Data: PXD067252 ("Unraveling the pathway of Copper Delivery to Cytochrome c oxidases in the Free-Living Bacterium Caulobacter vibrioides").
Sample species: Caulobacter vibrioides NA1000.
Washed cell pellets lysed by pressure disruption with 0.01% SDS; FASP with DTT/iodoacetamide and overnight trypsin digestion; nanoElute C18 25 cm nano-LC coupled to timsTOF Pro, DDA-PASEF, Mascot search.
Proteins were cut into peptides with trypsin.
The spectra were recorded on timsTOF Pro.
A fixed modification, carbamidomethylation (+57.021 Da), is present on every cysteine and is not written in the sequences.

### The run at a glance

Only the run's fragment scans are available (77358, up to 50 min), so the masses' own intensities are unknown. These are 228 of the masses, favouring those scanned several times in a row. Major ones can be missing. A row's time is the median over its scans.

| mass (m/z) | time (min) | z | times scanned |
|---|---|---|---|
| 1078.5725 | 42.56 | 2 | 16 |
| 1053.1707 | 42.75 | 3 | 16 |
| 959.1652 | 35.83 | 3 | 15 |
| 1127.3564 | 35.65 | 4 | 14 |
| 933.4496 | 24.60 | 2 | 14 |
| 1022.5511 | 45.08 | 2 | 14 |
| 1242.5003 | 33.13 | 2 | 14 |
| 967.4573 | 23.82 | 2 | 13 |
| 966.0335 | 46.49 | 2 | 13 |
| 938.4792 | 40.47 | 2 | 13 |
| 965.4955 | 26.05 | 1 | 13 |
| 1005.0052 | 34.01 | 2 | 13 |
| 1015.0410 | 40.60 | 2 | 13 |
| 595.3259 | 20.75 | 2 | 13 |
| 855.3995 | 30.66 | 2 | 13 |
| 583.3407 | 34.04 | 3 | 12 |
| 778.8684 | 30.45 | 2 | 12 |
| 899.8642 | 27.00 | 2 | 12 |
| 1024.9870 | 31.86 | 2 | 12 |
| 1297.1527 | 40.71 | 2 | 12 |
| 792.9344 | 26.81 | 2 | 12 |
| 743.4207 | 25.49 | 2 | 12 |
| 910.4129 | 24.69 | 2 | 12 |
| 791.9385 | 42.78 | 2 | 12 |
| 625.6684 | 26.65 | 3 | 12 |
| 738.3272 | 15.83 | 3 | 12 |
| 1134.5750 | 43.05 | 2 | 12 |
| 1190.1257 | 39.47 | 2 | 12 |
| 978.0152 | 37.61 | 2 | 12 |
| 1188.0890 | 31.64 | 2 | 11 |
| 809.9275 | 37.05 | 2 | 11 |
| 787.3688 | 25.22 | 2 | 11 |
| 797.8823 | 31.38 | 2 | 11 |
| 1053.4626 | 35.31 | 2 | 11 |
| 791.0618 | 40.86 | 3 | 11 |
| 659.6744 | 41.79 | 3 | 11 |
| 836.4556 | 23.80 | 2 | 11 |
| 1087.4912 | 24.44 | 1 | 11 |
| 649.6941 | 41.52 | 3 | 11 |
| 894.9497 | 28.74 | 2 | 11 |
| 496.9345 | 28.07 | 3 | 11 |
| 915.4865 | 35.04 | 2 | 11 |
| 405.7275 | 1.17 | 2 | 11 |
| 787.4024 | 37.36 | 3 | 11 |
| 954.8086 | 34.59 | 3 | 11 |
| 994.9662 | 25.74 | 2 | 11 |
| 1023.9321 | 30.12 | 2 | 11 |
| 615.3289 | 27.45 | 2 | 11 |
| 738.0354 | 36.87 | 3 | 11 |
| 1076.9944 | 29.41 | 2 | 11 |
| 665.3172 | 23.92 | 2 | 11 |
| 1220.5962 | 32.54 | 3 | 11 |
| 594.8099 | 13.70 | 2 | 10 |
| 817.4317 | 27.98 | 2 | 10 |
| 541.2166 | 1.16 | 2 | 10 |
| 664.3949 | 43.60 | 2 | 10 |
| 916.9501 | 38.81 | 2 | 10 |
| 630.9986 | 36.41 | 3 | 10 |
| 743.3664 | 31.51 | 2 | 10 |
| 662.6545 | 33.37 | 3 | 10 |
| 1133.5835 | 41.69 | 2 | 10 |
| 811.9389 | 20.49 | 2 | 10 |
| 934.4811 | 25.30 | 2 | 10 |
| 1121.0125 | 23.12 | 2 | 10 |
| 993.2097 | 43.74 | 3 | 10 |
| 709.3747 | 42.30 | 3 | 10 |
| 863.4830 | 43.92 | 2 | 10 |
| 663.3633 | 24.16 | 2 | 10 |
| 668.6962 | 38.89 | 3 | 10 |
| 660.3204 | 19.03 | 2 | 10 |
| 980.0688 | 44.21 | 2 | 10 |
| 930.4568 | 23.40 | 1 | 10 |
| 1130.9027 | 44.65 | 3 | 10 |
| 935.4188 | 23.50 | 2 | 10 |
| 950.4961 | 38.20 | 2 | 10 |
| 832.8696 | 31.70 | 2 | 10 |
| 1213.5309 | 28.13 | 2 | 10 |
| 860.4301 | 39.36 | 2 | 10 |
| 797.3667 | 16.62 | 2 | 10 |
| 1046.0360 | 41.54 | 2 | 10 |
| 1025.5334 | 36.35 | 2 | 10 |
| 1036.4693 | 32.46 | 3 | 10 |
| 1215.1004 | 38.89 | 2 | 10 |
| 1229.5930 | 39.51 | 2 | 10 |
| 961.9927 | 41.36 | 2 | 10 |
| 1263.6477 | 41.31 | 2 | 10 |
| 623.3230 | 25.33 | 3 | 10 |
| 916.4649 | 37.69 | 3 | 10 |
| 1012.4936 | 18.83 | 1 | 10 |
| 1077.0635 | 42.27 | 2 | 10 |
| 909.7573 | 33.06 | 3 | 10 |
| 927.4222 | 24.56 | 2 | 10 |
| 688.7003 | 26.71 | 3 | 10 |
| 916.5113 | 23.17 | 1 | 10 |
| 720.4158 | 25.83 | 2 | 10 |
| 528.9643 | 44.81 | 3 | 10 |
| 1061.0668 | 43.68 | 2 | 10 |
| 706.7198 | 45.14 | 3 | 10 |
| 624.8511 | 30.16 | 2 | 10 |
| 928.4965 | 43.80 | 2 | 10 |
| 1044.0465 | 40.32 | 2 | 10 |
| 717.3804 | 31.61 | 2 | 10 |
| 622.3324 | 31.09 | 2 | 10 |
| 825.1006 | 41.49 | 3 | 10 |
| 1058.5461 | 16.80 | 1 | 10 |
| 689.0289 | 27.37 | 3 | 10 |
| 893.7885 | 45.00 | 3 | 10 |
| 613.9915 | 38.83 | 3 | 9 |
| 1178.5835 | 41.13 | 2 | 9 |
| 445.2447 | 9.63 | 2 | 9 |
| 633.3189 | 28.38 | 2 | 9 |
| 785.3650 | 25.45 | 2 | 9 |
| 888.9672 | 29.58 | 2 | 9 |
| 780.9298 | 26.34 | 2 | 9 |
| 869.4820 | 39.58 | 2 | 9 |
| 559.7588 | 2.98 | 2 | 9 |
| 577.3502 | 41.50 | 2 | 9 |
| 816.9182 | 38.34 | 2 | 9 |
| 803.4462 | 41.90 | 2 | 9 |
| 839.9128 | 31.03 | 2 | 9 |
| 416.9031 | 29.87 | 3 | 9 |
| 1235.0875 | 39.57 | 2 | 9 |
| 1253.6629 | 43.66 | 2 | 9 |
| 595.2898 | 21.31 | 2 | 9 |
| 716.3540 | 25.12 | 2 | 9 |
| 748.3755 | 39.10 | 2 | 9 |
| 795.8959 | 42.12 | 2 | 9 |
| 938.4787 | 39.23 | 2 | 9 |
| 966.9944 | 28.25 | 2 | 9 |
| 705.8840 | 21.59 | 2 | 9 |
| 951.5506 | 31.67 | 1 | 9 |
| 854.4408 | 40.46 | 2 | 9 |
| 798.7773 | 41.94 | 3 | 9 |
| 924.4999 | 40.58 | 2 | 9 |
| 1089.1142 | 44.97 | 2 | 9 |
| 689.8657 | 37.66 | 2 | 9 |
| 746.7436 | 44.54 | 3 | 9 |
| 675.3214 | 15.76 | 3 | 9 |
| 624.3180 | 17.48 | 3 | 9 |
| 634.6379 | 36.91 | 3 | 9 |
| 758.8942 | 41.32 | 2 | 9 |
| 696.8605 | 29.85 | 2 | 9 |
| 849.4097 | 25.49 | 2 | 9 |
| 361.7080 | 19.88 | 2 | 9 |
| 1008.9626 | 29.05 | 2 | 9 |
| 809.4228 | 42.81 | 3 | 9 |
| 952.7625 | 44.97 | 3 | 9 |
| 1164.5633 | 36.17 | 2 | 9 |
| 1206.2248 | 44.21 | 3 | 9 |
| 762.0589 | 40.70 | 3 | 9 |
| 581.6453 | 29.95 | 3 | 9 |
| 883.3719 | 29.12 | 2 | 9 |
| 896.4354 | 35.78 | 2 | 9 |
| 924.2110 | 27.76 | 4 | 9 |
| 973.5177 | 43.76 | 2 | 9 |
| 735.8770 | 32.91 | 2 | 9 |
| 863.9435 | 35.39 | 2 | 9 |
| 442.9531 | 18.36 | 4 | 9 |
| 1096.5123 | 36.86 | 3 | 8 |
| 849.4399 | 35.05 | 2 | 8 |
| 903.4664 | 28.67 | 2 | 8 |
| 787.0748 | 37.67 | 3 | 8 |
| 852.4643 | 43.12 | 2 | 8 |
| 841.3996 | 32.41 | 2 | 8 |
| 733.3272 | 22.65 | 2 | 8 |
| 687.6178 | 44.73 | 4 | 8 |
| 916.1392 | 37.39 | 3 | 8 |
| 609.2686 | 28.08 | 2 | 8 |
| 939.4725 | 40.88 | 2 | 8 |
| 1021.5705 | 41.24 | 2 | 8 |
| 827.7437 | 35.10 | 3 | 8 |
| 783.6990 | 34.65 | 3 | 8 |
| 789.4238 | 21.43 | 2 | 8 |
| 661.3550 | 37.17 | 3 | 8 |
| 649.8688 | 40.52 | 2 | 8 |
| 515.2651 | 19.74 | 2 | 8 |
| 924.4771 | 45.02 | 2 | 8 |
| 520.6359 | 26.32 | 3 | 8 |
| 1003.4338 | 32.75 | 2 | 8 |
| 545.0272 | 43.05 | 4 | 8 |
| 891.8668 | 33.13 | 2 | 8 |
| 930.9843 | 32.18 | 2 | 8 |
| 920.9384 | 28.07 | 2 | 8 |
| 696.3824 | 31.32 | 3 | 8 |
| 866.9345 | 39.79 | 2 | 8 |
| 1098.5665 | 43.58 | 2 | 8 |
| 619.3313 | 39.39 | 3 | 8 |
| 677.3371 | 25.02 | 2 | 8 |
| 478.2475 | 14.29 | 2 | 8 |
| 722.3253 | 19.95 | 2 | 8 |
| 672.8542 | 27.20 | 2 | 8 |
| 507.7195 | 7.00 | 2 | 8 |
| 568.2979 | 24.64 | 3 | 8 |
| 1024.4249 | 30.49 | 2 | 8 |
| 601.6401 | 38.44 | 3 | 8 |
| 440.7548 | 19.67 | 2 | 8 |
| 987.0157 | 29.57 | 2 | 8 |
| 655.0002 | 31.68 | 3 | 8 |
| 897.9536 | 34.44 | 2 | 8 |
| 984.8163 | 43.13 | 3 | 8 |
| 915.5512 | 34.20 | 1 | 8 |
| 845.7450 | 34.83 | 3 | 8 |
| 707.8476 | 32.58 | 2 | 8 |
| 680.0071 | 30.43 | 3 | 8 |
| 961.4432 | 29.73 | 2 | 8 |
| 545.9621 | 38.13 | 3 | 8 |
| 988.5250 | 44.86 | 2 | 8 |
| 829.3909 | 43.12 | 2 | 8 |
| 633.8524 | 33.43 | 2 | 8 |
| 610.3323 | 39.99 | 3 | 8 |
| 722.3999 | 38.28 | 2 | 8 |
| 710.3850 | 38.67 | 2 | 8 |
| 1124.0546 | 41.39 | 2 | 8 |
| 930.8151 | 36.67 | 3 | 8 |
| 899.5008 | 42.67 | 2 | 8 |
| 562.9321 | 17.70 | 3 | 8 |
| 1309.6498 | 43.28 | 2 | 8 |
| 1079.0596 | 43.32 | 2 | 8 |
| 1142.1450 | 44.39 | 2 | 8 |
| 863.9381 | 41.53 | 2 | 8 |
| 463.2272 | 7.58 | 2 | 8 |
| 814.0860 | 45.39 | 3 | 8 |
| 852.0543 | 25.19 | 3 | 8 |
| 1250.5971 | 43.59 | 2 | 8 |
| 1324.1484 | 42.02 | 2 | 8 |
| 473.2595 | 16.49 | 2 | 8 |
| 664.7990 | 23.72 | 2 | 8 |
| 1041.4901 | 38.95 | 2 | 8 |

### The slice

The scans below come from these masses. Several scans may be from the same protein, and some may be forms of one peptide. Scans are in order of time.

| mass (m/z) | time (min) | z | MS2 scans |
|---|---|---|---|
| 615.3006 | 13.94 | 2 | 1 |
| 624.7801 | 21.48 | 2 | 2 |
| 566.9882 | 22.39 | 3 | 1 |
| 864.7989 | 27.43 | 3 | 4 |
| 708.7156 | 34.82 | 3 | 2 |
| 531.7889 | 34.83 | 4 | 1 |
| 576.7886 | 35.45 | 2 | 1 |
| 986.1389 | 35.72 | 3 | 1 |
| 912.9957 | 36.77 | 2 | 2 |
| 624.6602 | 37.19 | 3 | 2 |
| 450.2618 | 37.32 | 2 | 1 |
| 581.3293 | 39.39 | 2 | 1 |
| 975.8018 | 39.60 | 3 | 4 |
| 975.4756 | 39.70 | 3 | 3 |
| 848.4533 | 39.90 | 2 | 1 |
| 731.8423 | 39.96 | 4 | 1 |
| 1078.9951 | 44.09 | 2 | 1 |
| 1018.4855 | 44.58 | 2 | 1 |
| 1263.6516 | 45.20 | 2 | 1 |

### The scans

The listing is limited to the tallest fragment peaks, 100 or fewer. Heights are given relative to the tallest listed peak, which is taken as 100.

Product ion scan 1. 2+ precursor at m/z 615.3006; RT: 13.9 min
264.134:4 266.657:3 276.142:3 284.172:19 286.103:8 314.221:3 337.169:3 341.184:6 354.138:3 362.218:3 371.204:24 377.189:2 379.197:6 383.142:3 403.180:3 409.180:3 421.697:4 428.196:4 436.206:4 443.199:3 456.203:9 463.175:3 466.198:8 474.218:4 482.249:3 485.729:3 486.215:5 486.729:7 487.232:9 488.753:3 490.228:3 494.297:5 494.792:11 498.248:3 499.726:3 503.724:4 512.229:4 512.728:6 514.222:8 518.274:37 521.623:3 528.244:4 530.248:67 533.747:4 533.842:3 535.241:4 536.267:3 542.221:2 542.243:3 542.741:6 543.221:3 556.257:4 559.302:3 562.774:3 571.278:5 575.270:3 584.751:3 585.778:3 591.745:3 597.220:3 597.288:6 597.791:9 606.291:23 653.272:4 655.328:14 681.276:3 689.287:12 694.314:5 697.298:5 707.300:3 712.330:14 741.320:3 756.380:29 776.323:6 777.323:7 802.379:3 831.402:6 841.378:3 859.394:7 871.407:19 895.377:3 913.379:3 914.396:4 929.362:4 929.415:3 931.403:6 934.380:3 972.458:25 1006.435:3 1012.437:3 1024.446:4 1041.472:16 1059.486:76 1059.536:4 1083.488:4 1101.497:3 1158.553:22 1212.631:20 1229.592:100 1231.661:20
Possible identities:
  AVSTDTHFSHK - 99%
Protein: Alkyl hydroperoxide reductase C (CCNA_03012, A0A0H3CDP2)
Labelled peaks:
284.172: y2
341.184: b4-18
354.138: int(DTH)
371.204: y3
403.180: int(VSTD)
436.206: y7(2+)
456.203: b5-18
474.218: b5
486.729: y8(2+)
518.274: y4
530.248: y9(2+)
542.243: b10(2+)
575.270: b6
606.291: precursor-18(2+)
655.328: y5
694.314: b7-18
712.330: b7
756.380: y6
831.402: a8
841.378: b8-18
859.394: b8
871.407: y7
972.458: y8
1041.472: y9-18
1059.486: y9
1083.488: b10
1158.553: y10
1229.592: precursor

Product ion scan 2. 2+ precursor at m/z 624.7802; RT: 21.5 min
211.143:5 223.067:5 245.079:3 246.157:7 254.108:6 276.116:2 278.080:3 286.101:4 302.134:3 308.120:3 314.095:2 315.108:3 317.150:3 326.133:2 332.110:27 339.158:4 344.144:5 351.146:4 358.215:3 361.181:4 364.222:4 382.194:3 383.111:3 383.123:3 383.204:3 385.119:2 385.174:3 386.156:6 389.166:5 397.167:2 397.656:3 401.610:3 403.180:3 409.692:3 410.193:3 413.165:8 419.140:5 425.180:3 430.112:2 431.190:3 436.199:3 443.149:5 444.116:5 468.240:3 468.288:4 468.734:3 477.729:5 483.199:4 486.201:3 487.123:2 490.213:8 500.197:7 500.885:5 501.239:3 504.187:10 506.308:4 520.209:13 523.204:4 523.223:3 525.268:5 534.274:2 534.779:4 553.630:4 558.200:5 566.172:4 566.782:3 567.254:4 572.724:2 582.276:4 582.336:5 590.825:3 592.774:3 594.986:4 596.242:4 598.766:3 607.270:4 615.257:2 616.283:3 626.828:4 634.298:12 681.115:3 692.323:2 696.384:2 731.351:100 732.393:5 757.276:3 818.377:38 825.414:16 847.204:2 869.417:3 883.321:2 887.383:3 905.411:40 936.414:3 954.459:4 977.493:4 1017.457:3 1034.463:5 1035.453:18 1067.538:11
Possible identities:
  VDESSPICDAR - 99%
Protein: Pilus assembly ATPase CpaF (cpaF, A0A0H3CDS2)
Labelled peaks:
211.143: int(PI)
246.157: y2
314.095: int(DES-18)
326.133: b3-18
332.110: int(DES)
344.144: b3
361.181: y3
409.692: y7(2+)
410.193: y7(2+) 13C
413.165: b4-18
419.140: int(DESS)
486.201: int(PICD)
500.197: b5-18
504.187: y4-17
615.257: b6
616.283: y5-18
634.298: y5
731.351: y6
818.377: y7
905.411: y8
1034.463: y9

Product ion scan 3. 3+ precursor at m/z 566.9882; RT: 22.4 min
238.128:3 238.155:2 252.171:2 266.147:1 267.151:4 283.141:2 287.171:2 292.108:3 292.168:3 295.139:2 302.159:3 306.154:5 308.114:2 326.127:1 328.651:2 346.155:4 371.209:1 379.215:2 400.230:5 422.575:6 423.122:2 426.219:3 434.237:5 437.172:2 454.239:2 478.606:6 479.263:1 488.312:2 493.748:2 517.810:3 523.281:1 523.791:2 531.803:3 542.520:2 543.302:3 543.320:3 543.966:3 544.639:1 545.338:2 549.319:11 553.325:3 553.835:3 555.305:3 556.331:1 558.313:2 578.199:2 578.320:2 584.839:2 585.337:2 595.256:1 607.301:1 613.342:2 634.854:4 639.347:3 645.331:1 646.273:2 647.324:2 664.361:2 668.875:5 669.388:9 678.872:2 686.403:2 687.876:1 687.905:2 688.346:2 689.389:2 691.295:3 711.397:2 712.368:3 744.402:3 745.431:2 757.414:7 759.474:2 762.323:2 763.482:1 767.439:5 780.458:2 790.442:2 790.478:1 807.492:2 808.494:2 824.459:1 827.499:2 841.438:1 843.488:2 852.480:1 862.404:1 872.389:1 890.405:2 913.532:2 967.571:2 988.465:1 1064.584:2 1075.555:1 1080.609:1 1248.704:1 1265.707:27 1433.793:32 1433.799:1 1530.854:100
Possible identities:
  APPPAPAGGAAIATRPQR - 90%
Protein: Pilus assembly ATPase CpaF (cpaF, A0A0H3CDS2)
Labelled peaks:
238.155: a3
266.147: b3
283.141: int(PAGG)
292.168: int(PPP)
400.230: y3
434.237: b5
478.606: y15(3+)
543.302: y17(3+)
549.319: y11(2+)
556.331: y4
584.839: y12(2+)
585.337: y12(2+) 13C
668.875: y14(2+)
711.397: y6-17
757.414: y16-17(2+)
1265.707: y13
1433.799: y15
1530.854: y16

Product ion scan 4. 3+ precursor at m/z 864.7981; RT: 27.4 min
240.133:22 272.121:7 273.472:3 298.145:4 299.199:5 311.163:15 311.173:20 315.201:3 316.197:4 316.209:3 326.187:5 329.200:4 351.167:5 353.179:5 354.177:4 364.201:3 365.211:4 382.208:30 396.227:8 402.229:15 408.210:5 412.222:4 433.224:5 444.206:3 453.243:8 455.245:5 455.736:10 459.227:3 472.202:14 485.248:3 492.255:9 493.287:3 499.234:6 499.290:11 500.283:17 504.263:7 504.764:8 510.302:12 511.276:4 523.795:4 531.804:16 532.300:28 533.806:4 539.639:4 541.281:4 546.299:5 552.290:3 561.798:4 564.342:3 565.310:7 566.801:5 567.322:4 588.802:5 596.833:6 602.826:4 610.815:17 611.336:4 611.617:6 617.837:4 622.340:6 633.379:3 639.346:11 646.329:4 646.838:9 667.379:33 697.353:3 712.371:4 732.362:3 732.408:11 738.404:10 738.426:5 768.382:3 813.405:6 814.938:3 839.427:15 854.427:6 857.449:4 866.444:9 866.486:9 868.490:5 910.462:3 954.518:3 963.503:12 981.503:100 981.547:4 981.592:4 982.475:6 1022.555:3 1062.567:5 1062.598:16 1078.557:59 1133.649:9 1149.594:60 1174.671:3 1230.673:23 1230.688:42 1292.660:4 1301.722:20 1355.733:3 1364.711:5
Possible identities:
  AAEAEKPAAAAPAAAAPAPVQAPAPSPAK - 99%
Protein: Uncharacterized protein (CCNA_00729, A0A0H3C7N4)
Labelled peaks:
240.133: int(PAA)
272.121: b3
311.173: int(PAAA)
315.201: y3
382.208: int(PAAAA)
396.227: int(APVQ)
402.229: y4
444.206: a5
455.736: b10(2+)
472.202: b5
499.290: y5
531.804: y11(2+)
567.322: y12(2+)
610.815: b14(2+)
646.329: b15(2+)
667.379: y7
697.353: b7
738.404: y8
768.382: b8
839.427: b9
866.486: y9
868.490: y20-18(2+)
910.462: b10
954.518: b22-18(2+)
963.503: b22(2+)
981.503: b11
1062.598: y11
1078.557: b12
1133.649: y12
1149.594: b13
1230.688: y13
1301.722: y14
1355.733: y15-17

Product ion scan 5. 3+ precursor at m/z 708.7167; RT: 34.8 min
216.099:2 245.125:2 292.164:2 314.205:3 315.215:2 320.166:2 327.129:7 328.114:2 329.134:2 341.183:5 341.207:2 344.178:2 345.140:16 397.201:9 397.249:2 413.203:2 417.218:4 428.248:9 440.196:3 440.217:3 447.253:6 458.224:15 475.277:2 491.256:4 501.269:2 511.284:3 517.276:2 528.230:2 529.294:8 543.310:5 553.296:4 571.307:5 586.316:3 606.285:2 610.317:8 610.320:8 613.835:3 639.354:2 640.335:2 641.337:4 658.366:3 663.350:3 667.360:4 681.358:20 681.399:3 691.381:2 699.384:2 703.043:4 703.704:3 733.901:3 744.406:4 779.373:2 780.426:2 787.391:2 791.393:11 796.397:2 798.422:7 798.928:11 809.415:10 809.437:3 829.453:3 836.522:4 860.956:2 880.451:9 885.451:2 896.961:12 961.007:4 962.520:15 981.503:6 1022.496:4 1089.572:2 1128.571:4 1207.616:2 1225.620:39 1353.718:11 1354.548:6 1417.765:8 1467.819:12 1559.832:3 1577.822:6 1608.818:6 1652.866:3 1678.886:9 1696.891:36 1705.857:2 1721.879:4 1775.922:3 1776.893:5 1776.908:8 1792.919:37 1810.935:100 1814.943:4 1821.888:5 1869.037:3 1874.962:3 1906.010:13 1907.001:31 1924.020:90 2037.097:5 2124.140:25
Possible identities:
  SLINTEIKPFTAQAYKDGK - 99%
Protein: Alkyl hydroperoxide reductase C (CCNA_03012, A0A0H3CDP2)
Labelled peaks:
216.099: int(NT)
292.164: int(YK)
314.205: b3
327.129: int(NTE-18)
341.183: y6(2+)
345.140: int(NTE)
428.248: b4
447.253: y4
458.224: int(INTE)
491.256: y9(2+)
511.284: b5-18
529.294: b5
610.320: y5
613.835: b11-18(2+)
640.335: b6-18
658.366: b12(2+)
663.350: y6-18
681.358: y6
703.043: precursor-17(3+)
733.901: y13(2+)
791.393: y7-18
798.422: y14(2+)
798.928: y14(2+) 13C
809.415: y7
880.451: y8
896.961: y16-18(2+)
961.007: b17(2+)
962.520: y17(2+)
981.503: y9
1128.571: y10
1207.616: y11-18
1225.620: y11
1353.718: y12
1577.822: y14-18
1678.886: y15-18
1696.891: y15
1792.919: y16-18
1810.935: y16
1906.010: y17-18
1907.001: y17-17
1924.020: y17
2037.097: y18
2124.140: precursor

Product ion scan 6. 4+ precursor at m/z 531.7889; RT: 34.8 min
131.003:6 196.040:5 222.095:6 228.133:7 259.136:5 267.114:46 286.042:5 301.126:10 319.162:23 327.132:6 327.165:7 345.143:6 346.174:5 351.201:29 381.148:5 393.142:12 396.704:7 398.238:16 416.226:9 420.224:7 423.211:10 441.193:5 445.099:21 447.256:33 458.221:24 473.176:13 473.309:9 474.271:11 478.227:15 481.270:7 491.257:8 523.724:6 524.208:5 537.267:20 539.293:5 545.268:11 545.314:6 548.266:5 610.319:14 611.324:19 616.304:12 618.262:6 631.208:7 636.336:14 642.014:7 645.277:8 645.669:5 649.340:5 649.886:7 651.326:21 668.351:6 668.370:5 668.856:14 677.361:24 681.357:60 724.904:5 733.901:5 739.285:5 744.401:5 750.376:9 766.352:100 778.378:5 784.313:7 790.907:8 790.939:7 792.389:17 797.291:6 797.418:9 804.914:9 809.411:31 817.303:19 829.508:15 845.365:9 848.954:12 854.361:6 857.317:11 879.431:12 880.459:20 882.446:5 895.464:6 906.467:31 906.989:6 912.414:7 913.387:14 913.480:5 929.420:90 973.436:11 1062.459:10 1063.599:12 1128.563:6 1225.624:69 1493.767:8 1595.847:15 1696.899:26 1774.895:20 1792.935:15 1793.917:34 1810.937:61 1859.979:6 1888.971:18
Same neutral mass as scan 5, at another charge and at about the same time. Shared peaks include scan 5's y7, y8, y9(2+), y10, y11, y13(2+), y15 and y16.
Possible identities:
  SLINTEIKPFTAQAYKDGK - 99%
Protein: Alkyl hydroperoxide reductase C (CCNA_03012, A0A0H3CDP2)
Labelled peaks:
319.162: y3
327.132: int(NTE-18)
345.143: int(NTE)
346.174: int(PFT)
396.704: y7-17(2+)
447.256: y4
474.271: int(KPFT)
491.257: y9(2+)
610.319: y5
642.014: y17(3+)
668.351: y12-18(2+)
668.856: y12-17(2+)
677.361: y12(2+)
681.357: y6
724.904: y13-18(2+)
733.901: y13(2+)
792.389: y7-17
809.411: y7
848.954: y15(2+)
880.459: y8
1128.563: y10
1225.624: y11
1595.847: y14
1696.899: y15
1792.935: y16-18
1793.917: y16-17
1810.937: y16
Looks chimeric with: MYDNWGFK/2 at m/z 530.73, with y3 351.201, y5 651.326, y6 766.352, y7 929.420

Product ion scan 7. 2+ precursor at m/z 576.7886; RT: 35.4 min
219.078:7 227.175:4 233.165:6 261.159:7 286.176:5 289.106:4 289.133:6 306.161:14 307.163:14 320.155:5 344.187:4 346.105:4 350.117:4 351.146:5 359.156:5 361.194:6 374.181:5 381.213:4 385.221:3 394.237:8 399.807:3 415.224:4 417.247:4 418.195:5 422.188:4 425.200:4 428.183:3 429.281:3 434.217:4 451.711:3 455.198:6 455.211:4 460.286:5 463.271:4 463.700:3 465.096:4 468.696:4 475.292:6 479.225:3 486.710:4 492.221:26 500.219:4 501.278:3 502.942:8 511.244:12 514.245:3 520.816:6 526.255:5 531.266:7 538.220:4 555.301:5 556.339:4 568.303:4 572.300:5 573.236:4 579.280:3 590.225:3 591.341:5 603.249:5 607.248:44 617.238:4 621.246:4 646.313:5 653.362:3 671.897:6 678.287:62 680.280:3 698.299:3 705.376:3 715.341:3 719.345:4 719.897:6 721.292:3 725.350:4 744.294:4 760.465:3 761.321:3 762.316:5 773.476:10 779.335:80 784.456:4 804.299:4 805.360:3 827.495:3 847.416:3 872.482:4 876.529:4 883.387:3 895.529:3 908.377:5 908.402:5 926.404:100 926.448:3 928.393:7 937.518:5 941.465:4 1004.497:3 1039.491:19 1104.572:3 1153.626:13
Possible identities:
  ILFTADADMR - 99%
Protein: Uncharacterized protein (CCNA_00729, A0A0H3C7N4)
Labelled peaks:
227.175: b2
233.165: int(LF-28)
261.159: int(LF)
289.133: y2-17
306.161: y2
359.156: int(TADA)
455.198: y8-17(2+)
463.700: y8(2+)
475.292: b4
492.221: y4
511.244: y9-18(2+)
590.225: y5-17
607.248: y5
678.287: y6
761.321: y7-18
762.316: y7-17
779.335: y7
847.416: b8
908.402: y8-18
926.404: y8
1039.491: y9

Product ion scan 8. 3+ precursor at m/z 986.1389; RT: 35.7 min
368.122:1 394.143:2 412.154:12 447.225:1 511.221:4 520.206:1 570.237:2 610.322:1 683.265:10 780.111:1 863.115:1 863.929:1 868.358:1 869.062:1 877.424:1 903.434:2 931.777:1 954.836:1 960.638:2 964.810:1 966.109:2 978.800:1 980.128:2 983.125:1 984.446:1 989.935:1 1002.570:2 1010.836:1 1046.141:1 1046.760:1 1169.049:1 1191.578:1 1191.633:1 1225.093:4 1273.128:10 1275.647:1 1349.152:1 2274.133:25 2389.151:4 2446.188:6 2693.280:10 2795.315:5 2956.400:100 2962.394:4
Possible identities:
  YTM[Oxidation]VGDPSGQVTNNFEIM[Oxidation]RPGVGLADR - 60%
Protein: Alkyl hydroperoxide reductase C (CCNA_03012, A0A0H3CDP2), if the peptide is right
Labelled peaks:
394.143: b3-18
412.154: b3
447.225: b4-64
511.221: b4
683.265: b6
931.777: y26(3+)
980.128: precursor-18(3+)
1273.128: y24(2+)
2274.133: y21
2389.151: y22
2446.188: y23
2956.400: precursor

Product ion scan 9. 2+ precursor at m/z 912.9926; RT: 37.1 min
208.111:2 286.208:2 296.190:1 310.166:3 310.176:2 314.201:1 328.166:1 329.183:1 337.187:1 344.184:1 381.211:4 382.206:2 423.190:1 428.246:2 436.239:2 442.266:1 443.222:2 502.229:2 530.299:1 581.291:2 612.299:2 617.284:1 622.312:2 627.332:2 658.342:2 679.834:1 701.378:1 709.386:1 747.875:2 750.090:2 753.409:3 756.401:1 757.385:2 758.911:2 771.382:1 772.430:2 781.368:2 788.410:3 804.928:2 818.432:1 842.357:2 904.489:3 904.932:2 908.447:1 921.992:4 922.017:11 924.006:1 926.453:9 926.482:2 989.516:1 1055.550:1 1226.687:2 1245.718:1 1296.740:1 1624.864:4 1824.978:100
Compared with scan 5, this peptide measures about 299.16 Da lighter. Shared peaks include that scan's b4. Moved by the same mass: scan 5's y8 to 581.291 (y5 here), y11 to 926.453 (y8 here), y17 to 1624.864 (y14 here).
Possible identities:
  SLINTEIKPFTAQ[Deamidated]AYK - 95%
Protein: Alkyl hydroperoxide reductase C (CCNA_03012, A0A0H3CDP2)
Labelled peaks:
286.208: a3
310.176: y2
381.211: y3
428.246: b4
581.291: y5
658.342: b6
747.875: y13-17(2+)
753.409: b7-18
756.401: y13(2+)
904.489: precursor-17(2+)
908.447: y8-18
926.453: y8
1226.687: b11-18
1624.864: y14
1824.978: precursor

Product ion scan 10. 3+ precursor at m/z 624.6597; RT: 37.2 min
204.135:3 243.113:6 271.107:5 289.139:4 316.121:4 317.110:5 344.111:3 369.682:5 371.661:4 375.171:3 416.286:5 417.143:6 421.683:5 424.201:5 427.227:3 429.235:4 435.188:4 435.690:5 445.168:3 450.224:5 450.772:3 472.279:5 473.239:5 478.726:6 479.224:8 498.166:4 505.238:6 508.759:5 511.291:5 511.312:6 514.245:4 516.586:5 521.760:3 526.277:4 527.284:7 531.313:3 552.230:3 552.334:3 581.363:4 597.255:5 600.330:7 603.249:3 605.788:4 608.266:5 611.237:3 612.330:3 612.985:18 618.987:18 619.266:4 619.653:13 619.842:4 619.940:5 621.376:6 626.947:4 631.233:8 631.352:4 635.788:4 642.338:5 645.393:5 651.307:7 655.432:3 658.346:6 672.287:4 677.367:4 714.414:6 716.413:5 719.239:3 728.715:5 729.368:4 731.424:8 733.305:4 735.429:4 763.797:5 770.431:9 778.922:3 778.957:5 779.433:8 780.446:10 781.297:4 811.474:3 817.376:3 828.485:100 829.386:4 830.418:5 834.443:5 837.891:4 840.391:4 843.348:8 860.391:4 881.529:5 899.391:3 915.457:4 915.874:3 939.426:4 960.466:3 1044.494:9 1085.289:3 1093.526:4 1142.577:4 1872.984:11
Possible identities:
  WEEGEKTLAPSLDLVGK - 99%
Protein: Alkyl hydroperoxide reductase C (CCNA_03012, A0A0H3CDP2)
Labelled peaks:
204.135: y2
371.661: b6-17(2+)
416.286: y4
421.683: b7-18(2+)
429.235: int(SLDL)
445.168: b3
472.279: int(EKTL)
478.726: b8-17(2+)
514.245: b9-17(2+)
531.313: y5
605.788: b11-18(2+)
618.987: precursor-17(3+)
621.376: y12(2+)
631.233: b5
714.414: y14(2+)
731.424: y7
770.431: y15-17(2+)
778.922: y15(2+)
828.485: y8
834.443: y16-18(2+)
843.348: b7-17
860.391: b7
1044.494: b9

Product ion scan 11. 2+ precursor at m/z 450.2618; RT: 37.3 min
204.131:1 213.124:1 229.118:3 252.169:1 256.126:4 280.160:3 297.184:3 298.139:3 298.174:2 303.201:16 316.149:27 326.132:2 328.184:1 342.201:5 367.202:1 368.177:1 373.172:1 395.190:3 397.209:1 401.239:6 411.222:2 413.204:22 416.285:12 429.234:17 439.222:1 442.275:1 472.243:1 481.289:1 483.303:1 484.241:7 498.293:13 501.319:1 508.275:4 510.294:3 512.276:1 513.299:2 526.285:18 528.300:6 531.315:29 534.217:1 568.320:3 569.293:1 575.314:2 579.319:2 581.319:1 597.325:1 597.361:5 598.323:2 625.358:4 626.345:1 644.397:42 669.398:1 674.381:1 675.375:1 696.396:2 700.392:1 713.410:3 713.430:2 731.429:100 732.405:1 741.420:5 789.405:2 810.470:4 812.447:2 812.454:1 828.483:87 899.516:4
Relative to scan 10, the neutral mass is about 972.45 Da lighter. Recurring here: that scan's y2, y4, y5, y7 and y8.
Possible identities:
  APSLDLVGK - 99%
Protein: Alkyl hydroperoxide reductase C (CCNA_03012, A0A0H3CDP2)
Labelled peaks:
204.131: y2
229.118: int(LD)
256.126: b3
298.139: int(SLD-18)
298.174: int(PSL)
303.201: y3
316.149: int(SLD)
328.184: int(DLV)
342.201: int(LDL)
413.204: int(PSLD)
416.285: y4
429.234: int(SLDL)
484.241: b5
513.299: y5-18
526.285: int(PSLDL)
531.315: y5
579.319: b6-18
597.325: b6
625.358: int(PSLDLV)
644.397: y6
696.396: b7
713.410: y7-18
731.429: y7
810.470: y8-18
828.483: y8
899.516: precursor

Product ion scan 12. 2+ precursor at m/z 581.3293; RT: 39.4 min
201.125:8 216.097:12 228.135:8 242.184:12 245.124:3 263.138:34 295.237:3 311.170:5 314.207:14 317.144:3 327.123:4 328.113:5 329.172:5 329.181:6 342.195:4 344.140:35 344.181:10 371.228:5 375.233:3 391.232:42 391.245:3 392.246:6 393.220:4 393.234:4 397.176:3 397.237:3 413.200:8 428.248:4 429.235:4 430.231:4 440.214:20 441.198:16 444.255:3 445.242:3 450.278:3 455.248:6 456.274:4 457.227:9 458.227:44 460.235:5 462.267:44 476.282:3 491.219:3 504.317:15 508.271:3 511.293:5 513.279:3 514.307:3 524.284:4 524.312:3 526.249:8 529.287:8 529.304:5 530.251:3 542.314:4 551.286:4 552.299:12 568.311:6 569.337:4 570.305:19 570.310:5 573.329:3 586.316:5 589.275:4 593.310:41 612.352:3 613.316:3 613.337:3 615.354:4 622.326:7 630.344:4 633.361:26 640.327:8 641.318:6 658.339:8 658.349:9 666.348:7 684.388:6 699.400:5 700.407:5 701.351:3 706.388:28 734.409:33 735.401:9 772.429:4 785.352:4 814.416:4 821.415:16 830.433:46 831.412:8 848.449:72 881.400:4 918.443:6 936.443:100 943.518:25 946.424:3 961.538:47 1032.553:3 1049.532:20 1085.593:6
Against scan 6, the neutral mass is about 962.48 Da lighter. Shifted by that mass: scan 6's y11 to 263.138 (y2 here), y14 to 633.361 (y5 here), y15 to 734.409 (y6 here), y16 to 848.449 (y7 here).
Possible identities:
  SLINTEIKPF - 99%
Protein: Alkyl hydroperoxide reductase C (CCNA_03012, A0A0H3CDP2)
Labelled peaks:
201.125: b2
263.138: y2
311.170: int(INT-18)
314.207: b3
329.181: int(INT)
344.181: int(TEI)
371.228: int(EIK)
391.232: y3
428.248: b4
458.227: int(INTE)
504.317: y4
511.293: b5-18
529.304: b5
615.354: y5-18
630.344: a6
633.361: y5
640.327: b6-18
641.318: b6-17
658.339: b6
734.409: y6
830.433: y7-18
831.412: y7-17
848.449: y7
943.518: y8-18
961.538: y8

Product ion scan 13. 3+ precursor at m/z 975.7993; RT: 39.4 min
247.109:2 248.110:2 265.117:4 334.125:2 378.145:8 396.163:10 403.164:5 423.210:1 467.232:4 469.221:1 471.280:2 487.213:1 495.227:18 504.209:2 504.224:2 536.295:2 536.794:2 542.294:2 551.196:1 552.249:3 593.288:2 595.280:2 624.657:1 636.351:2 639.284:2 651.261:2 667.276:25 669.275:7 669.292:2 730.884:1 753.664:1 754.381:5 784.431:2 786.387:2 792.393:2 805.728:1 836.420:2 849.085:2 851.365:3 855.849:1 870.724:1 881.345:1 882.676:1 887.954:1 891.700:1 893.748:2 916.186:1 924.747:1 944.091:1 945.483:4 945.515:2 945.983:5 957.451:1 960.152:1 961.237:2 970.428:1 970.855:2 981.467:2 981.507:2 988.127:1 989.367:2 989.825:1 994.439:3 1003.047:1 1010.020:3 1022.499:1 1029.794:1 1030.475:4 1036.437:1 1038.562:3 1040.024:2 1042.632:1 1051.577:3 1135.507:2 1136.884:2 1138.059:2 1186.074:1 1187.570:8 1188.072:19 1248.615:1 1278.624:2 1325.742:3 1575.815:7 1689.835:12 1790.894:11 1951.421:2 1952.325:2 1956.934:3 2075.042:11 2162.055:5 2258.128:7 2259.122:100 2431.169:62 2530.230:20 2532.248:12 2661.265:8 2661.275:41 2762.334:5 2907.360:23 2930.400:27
Possible identities:
  YTMVGDPSGQVTNN[Deamidated]FEIMRPGVGLADR - 80%
  YTMVGDPSGQVTN[Deamidated]NFEIMRPGVGLADR - 15%
The site of the modification is ambiguous.
Protein: Alkyl hydroperoxide reductase C (CCNA_03012, A0A0H3CDP2)
Labelled peaks for the leading candidate:
247.109: b2-18
265.117: b2
378.145: b3-18
396.163: b3
403.164: int(MVGD)
467.232: a4
495.227: b4
536.295: y10(2+)
536.794: y10(2+) 13C
552.249: b5
639.284: a6
667.276: b6
730.884: y13(2+)
784.431: y8
836.420: y15-18(2+)
851.365: b8
945.483: y17(2+)
945.983: y17(2+) 13C
1036.437: b10
1135.507: b11
1187.570: y22(2+)
1188.072: y22(2+) 13C
1575.815: y14
1689.835: y15
1790.894: y16
2075.042: y19
2162.055: y20
2259.122: y21
2431.169: y23
2530.230: y24
2661.275: y25
2762.334: y26

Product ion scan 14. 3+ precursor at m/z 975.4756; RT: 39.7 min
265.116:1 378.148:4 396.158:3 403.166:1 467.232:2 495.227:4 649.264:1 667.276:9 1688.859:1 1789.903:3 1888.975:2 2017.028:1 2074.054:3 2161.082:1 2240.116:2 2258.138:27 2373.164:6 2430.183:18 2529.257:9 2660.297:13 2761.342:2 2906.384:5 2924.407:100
Possible identities:
  YTMVGDPSGQVTNNFEIMRPGVGLADR - 90%
Protein: Alkyl hydroperoxide reductase C (CCNA_03012, A0A0H3CDP2)
Labelled peaks:
265.116: b2
378.148: b3-18
396.158: b3
403.166: int(MVGD)
467.232: a4
495.227: b4
649.264: b6-18
667.276: b6
1688.859: y15
1789.903: y16
1888.975: y17
2017.028: y18
2074.054: y19
2161.082: y20
2240.116: y21-18
2258.138: y21
2373.164: y22
2430.183: y23
2529.257: y24
2660.297: y25
2761.342: y26
2924.407: precursor

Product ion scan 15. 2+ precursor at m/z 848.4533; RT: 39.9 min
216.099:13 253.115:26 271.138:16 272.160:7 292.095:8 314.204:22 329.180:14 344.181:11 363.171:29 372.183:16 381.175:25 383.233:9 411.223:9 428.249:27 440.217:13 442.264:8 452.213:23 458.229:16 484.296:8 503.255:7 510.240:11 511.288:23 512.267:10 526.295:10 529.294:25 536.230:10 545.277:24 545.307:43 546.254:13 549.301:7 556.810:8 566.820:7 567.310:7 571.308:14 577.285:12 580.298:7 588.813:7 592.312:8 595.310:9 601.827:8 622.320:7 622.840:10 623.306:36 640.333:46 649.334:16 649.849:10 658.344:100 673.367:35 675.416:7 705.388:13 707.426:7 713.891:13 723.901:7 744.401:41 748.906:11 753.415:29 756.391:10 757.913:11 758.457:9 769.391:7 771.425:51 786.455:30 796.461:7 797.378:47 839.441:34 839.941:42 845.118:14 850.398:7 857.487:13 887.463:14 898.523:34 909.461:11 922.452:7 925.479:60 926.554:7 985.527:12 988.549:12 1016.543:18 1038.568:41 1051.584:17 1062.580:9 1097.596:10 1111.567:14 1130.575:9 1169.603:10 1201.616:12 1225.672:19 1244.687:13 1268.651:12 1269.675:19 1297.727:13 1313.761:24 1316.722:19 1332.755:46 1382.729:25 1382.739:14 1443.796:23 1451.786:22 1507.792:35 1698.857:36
Compared with scan 6, this peptide measures about 428.23 Da lighter. Moved by the same mass: that scan's y6 to 253.115 (y2 here), y7 to 381.175 (y3 here), y8 to 452.213 (y4 here), y11 to 797.378 (y7 here), y15 to 1268.651 (y11 here).
Possible identities:
  SLINTEIKPFTAQAY - 99%
Protein: Alkyl hydroperoxide reductase C (CCNA_03012, A0A0H3CDP2)
Labelled peaks:
216.099: int(NT)
253.115: y2
271.138: int(AQA)
314.204: b3
329.180: int(INT)
344.181: int(TEI)
381.175: y3
411.223: b4-17
428.249: b4
442.264: int(LINT)
452.213: y4
511.288: b5-18
512.267: b5-17
529.294: b5
536.230: y5-17
622.840: b11(2+)
640.333: b6-18
649.849: b12-17(2+)
658.344: b6
713.891: b13-17(2+)
748.906: b14-18(2+)
753.415: b7-18
757.913: b14(2+)
771.425: b7
797.378: y7
839.441: precursor-18(2+)
839.941: precursor-17(2+)
925.479: y8
1038.568: y9
1244.687: b11
1268.651: y11
1297.727: b12-18
1443.796: b13

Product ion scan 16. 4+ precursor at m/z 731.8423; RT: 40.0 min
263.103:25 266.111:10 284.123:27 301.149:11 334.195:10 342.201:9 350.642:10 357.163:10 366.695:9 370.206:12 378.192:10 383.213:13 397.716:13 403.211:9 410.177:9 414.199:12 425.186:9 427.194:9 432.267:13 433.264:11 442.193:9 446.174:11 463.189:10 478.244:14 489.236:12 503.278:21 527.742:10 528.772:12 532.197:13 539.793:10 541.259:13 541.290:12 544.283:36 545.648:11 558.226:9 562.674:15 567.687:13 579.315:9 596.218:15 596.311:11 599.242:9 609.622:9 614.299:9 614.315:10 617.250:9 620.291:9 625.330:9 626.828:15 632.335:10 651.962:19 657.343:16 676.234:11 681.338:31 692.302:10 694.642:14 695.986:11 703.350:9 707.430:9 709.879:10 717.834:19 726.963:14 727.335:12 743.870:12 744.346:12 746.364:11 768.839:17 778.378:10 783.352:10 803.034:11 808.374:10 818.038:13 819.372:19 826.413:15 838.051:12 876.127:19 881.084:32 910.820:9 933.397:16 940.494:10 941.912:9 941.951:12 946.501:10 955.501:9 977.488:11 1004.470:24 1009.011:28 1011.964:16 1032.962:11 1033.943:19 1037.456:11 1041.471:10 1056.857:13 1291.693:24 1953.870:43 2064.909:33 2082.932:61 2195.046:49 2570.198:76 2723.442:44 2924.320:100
Possible identities:
  GPEAFDLLQAMNTGHDGSMGTLHANSPR - 99%
Protein: Pilus assembly ATPase CpaF (cpaF, A0A0H3CDS2)
Labelled peaks:
266.111: b3-18
284.123: b3
342.201: int(DLL)
397.716: y7(2+)
410.177: int(NTGH)
544.283: y5
599.242: b6-18
614.299: y12(2+)
617.250: b6
651.962: y19(3+)
681.338: y6
694.642: y20(3+)
727.335: precursor-18(4+)
768.839: y15(2+)
783.352: b15-17(2+)
808.374: y23(3+)
818.038: b24(3+)
819.372: y16(2+)
881.084: y25(3+)
933.397: y18-17(2+)
941.912: y18(2+)
1032.962: y20-17(2+)
1041.471: y20(2+)
1953.870: y19
2064.909: y20-17
2195.046: y21
2570.198: y24
2924.320: precursor

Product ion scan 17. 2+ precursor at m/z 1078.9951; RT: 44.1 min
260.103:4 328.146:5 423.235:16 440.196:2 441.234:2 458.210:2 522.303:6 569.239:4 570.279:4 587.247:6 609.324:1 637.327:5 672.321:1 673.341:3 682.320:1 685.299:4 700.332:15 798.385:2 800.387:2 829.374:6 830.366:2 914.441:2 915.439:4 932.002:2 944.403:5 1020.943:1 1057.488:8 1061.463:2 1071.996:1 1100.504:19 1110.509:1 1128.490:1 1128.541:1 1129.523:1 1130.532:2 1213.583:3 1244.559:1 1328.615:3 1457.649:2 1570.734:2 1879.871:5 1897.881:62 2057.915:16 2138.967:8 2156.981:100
Possible identities:
  VCPTELEDLADNYDVFTR - 99%
Protein: Alkyl hydroperoxide reductase C (CCNA_03012, A0A0H3CDP2)
Labelled peaks:
260.103: b2
423.235: y3
440.196: b4-18
441.234: int(PTEL)
458.210: b4
522.303: y4
569.239: b5-18
570.279: int(PTELE)
587.247: b5
637.327: y5
682.320: b6-18
685.299: int(PTELED)
700.332: b6
800.387: y6
829.374: b7
914.441: y7
944.403: b8
1020.943: y17-17(2+)
1057.488: b9
1100.504: y9
1110.509: b10-18
1128.541: b10
1213.583: y10
1328.615: y11
1457.649: y12
1570.734: y13
1879.871: y16-18
1897.881: y16
2057.915: y17
2156.981: precursor

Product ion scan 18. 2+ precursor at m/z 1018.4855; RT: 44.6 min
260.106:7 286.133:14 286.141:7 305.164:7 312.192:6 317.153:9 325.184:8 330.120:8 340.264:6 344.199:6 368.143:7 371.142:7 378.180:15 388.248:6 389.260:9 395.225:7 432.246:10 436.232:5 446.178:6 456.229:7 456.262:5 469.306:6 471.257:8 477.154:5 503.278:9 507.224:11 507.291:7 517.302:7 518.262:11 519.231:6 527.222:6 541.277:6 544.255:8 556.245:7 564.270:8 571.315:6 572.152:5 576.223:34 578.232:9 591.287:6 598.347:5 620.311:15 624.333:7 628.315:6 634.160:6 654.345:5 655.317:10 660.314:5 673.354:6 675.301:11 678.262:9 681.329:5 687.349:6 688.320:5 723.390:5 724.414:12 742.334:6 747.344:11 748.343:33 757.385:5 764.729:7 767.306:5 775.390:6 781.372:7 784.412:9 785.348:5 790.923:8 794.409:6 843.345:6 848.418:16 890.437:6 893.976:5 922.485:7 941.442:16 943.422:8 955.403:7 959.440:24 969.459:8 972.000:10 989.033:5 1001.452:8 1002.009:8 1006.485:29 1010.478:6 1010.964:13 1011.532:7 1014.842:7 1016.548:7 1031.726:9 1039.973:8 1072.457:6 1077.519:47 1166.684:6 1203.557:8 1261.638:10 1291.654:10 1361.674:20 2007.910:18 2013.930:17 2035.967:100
Possible identities:
  GVMQCVANVASAVELEACK - 90%
Protein: Uncharacterized protein (CCNA_00729, A0A0H3C7N4)
Labelled peaks:
378.180: y3
507.224: y4
576.223: b5
620.311: y5
675.301: b6
681.329: y13(2+)
843.345: b8-17
848.418: y7
941.442: b9-18
959.440: b9
1006.485: y9
1077.519: y10
1361.674: y13
2035.967: precursor

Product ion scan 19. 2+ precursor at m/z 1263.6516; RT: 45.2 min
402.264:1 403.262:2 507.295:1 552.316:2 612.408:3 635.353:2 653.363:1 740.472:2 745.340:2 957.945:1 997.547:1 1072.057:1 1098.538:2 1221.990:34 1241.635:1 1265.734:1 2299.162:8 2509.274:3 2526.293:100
Possible identities:
  VQGPAVTDFMDTPVAAADGAPLALAK - 60%
Protein: Uncharacterized protein (CCNA_00729, A0A0H3C7N4), if the peptide is right
Labelled peaks:
552.316: b6
612.408: y6
635.353: b7-18
653.363: b7
740.472: y8
2299.162: y24
2526.293: precursor

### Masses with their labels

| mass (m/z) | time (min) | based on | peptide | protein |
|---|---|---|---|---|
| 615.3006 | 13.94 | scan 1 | AVSTDTHFSHK | Alkyl hydroperoxide reductase C (A0A0H3CDP2) |
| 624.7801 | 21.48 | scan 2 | VDESSPICDAR | cpaF |
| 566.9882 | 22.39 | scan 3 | APPPAPAGGAAIATRPQR | cpaF |
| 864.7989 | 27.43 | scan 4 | AAEAEKPAAAAPAAAAPAPVQAPAPSPAK | Uncharacterized protein (A0A0H3C7N4) |
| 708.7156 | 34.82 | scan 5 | SLINTEIKPFTAQAYKDGK | Alkyl hydroperoxide reductase C (A0A0H3CDP2) |
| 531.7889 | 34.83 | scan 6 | SLINTEIKPFTAQAYKDGK | Alkyl hydroperoxide reductase C (A0A0H3CDP2) |
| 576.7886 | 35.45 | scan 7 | ILFTADADMR | Uncharacterized protein (A0A0H3C7N4) |
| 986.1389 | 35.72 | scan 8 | YTM[Oxidation]VGDPSGQVTNNFEIM[Oxidation]RPGVGLADR (uncertain) | Alkyl hydroperoxide reductase C (A0A0H3CDP2), if the peptide is right |
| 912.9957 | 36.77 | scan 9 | SLINTEIKPFTAQ[Deamidated]AYK | Alkyl hydroperoxide reductase C (A0A0H3CDP2) |
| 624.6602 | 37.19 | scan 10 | WEEGEKTLAPSLDLVGK | Alkyl hydroperoxide reductase C (A0A0H3CDP2) |
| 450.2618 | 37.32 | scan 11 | APSLDLVGK | Alkyl hydroperoxide reductase C (A0A0H3CDP2) |
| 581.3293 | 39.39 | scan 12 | SLINTEIKPF | Alkyl hydroperoxide reductase C (A0A0H3CDP2) |
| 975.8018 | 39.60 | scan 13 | YTMVGDPSGQVTNN[Deamidated]FEIMRPGVGLADR (site uncertain) | Alkyl hydroperoxide reductase C (A0A0H3CDP2) |
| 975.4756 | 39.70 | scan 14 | YTMVGDPSGQVTNNFEIMRPGVGLADR | Alkyl hydroperoxide reductase C (A0A0H3CDP2) |
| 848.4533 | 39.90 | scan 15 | SLINTEIKPFTAQAY | Alkyl hydroperoxide reductase C (A0A0H3CDP2) |
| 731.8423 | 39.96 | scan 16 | GPEAFDLLQAMNTGHDGSMGTLHANSPR | cpaF |
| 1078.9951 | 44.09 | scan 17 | VCPTELEDLADNYDVFTR | Alkyl hydroperoxide reductase C (A0A0H3CDP2) |
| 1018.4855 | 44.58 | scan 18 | GVMQCVANVASAVELEACK | Uncharacterized protein (A0A0H3C7N4) |
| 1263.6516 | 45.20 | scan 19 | VQGPAVTDFMDTPVAAADGAPLALAK (uncertain) | Uncharacterized protein (A0A0H3C7N4), if the peptide is right |

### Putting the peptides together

- Scans 1, 5, 6, 9, 10, 11, 12, 13, 14, 15 and 17: 9 peptides of Alkyl hydroperoxide reductase C (CCNA_03012, A0A0H3CDP2). These scans cover residues 2-20, 46-63, 70-80, 94-120 and 170-186 of its 187 residues. Scan 8 may belong here too.
- Scans 2, 3 and 16: 3 peptides of Pilus assembly ATPase CpaF (cpaF, A0A0H3CDS2). These scans cover residues 15-32, 207-217 and 360-387 of its 501 residues.
- Scans 4, 7 and 18: 3 peptides of Uncharacterized protein (CCNA_00729, A0A0H3C7N4). These scans cover residues 9-18, 155-183 and 381-399 of its 434 residues. Scan 19 may belong here too.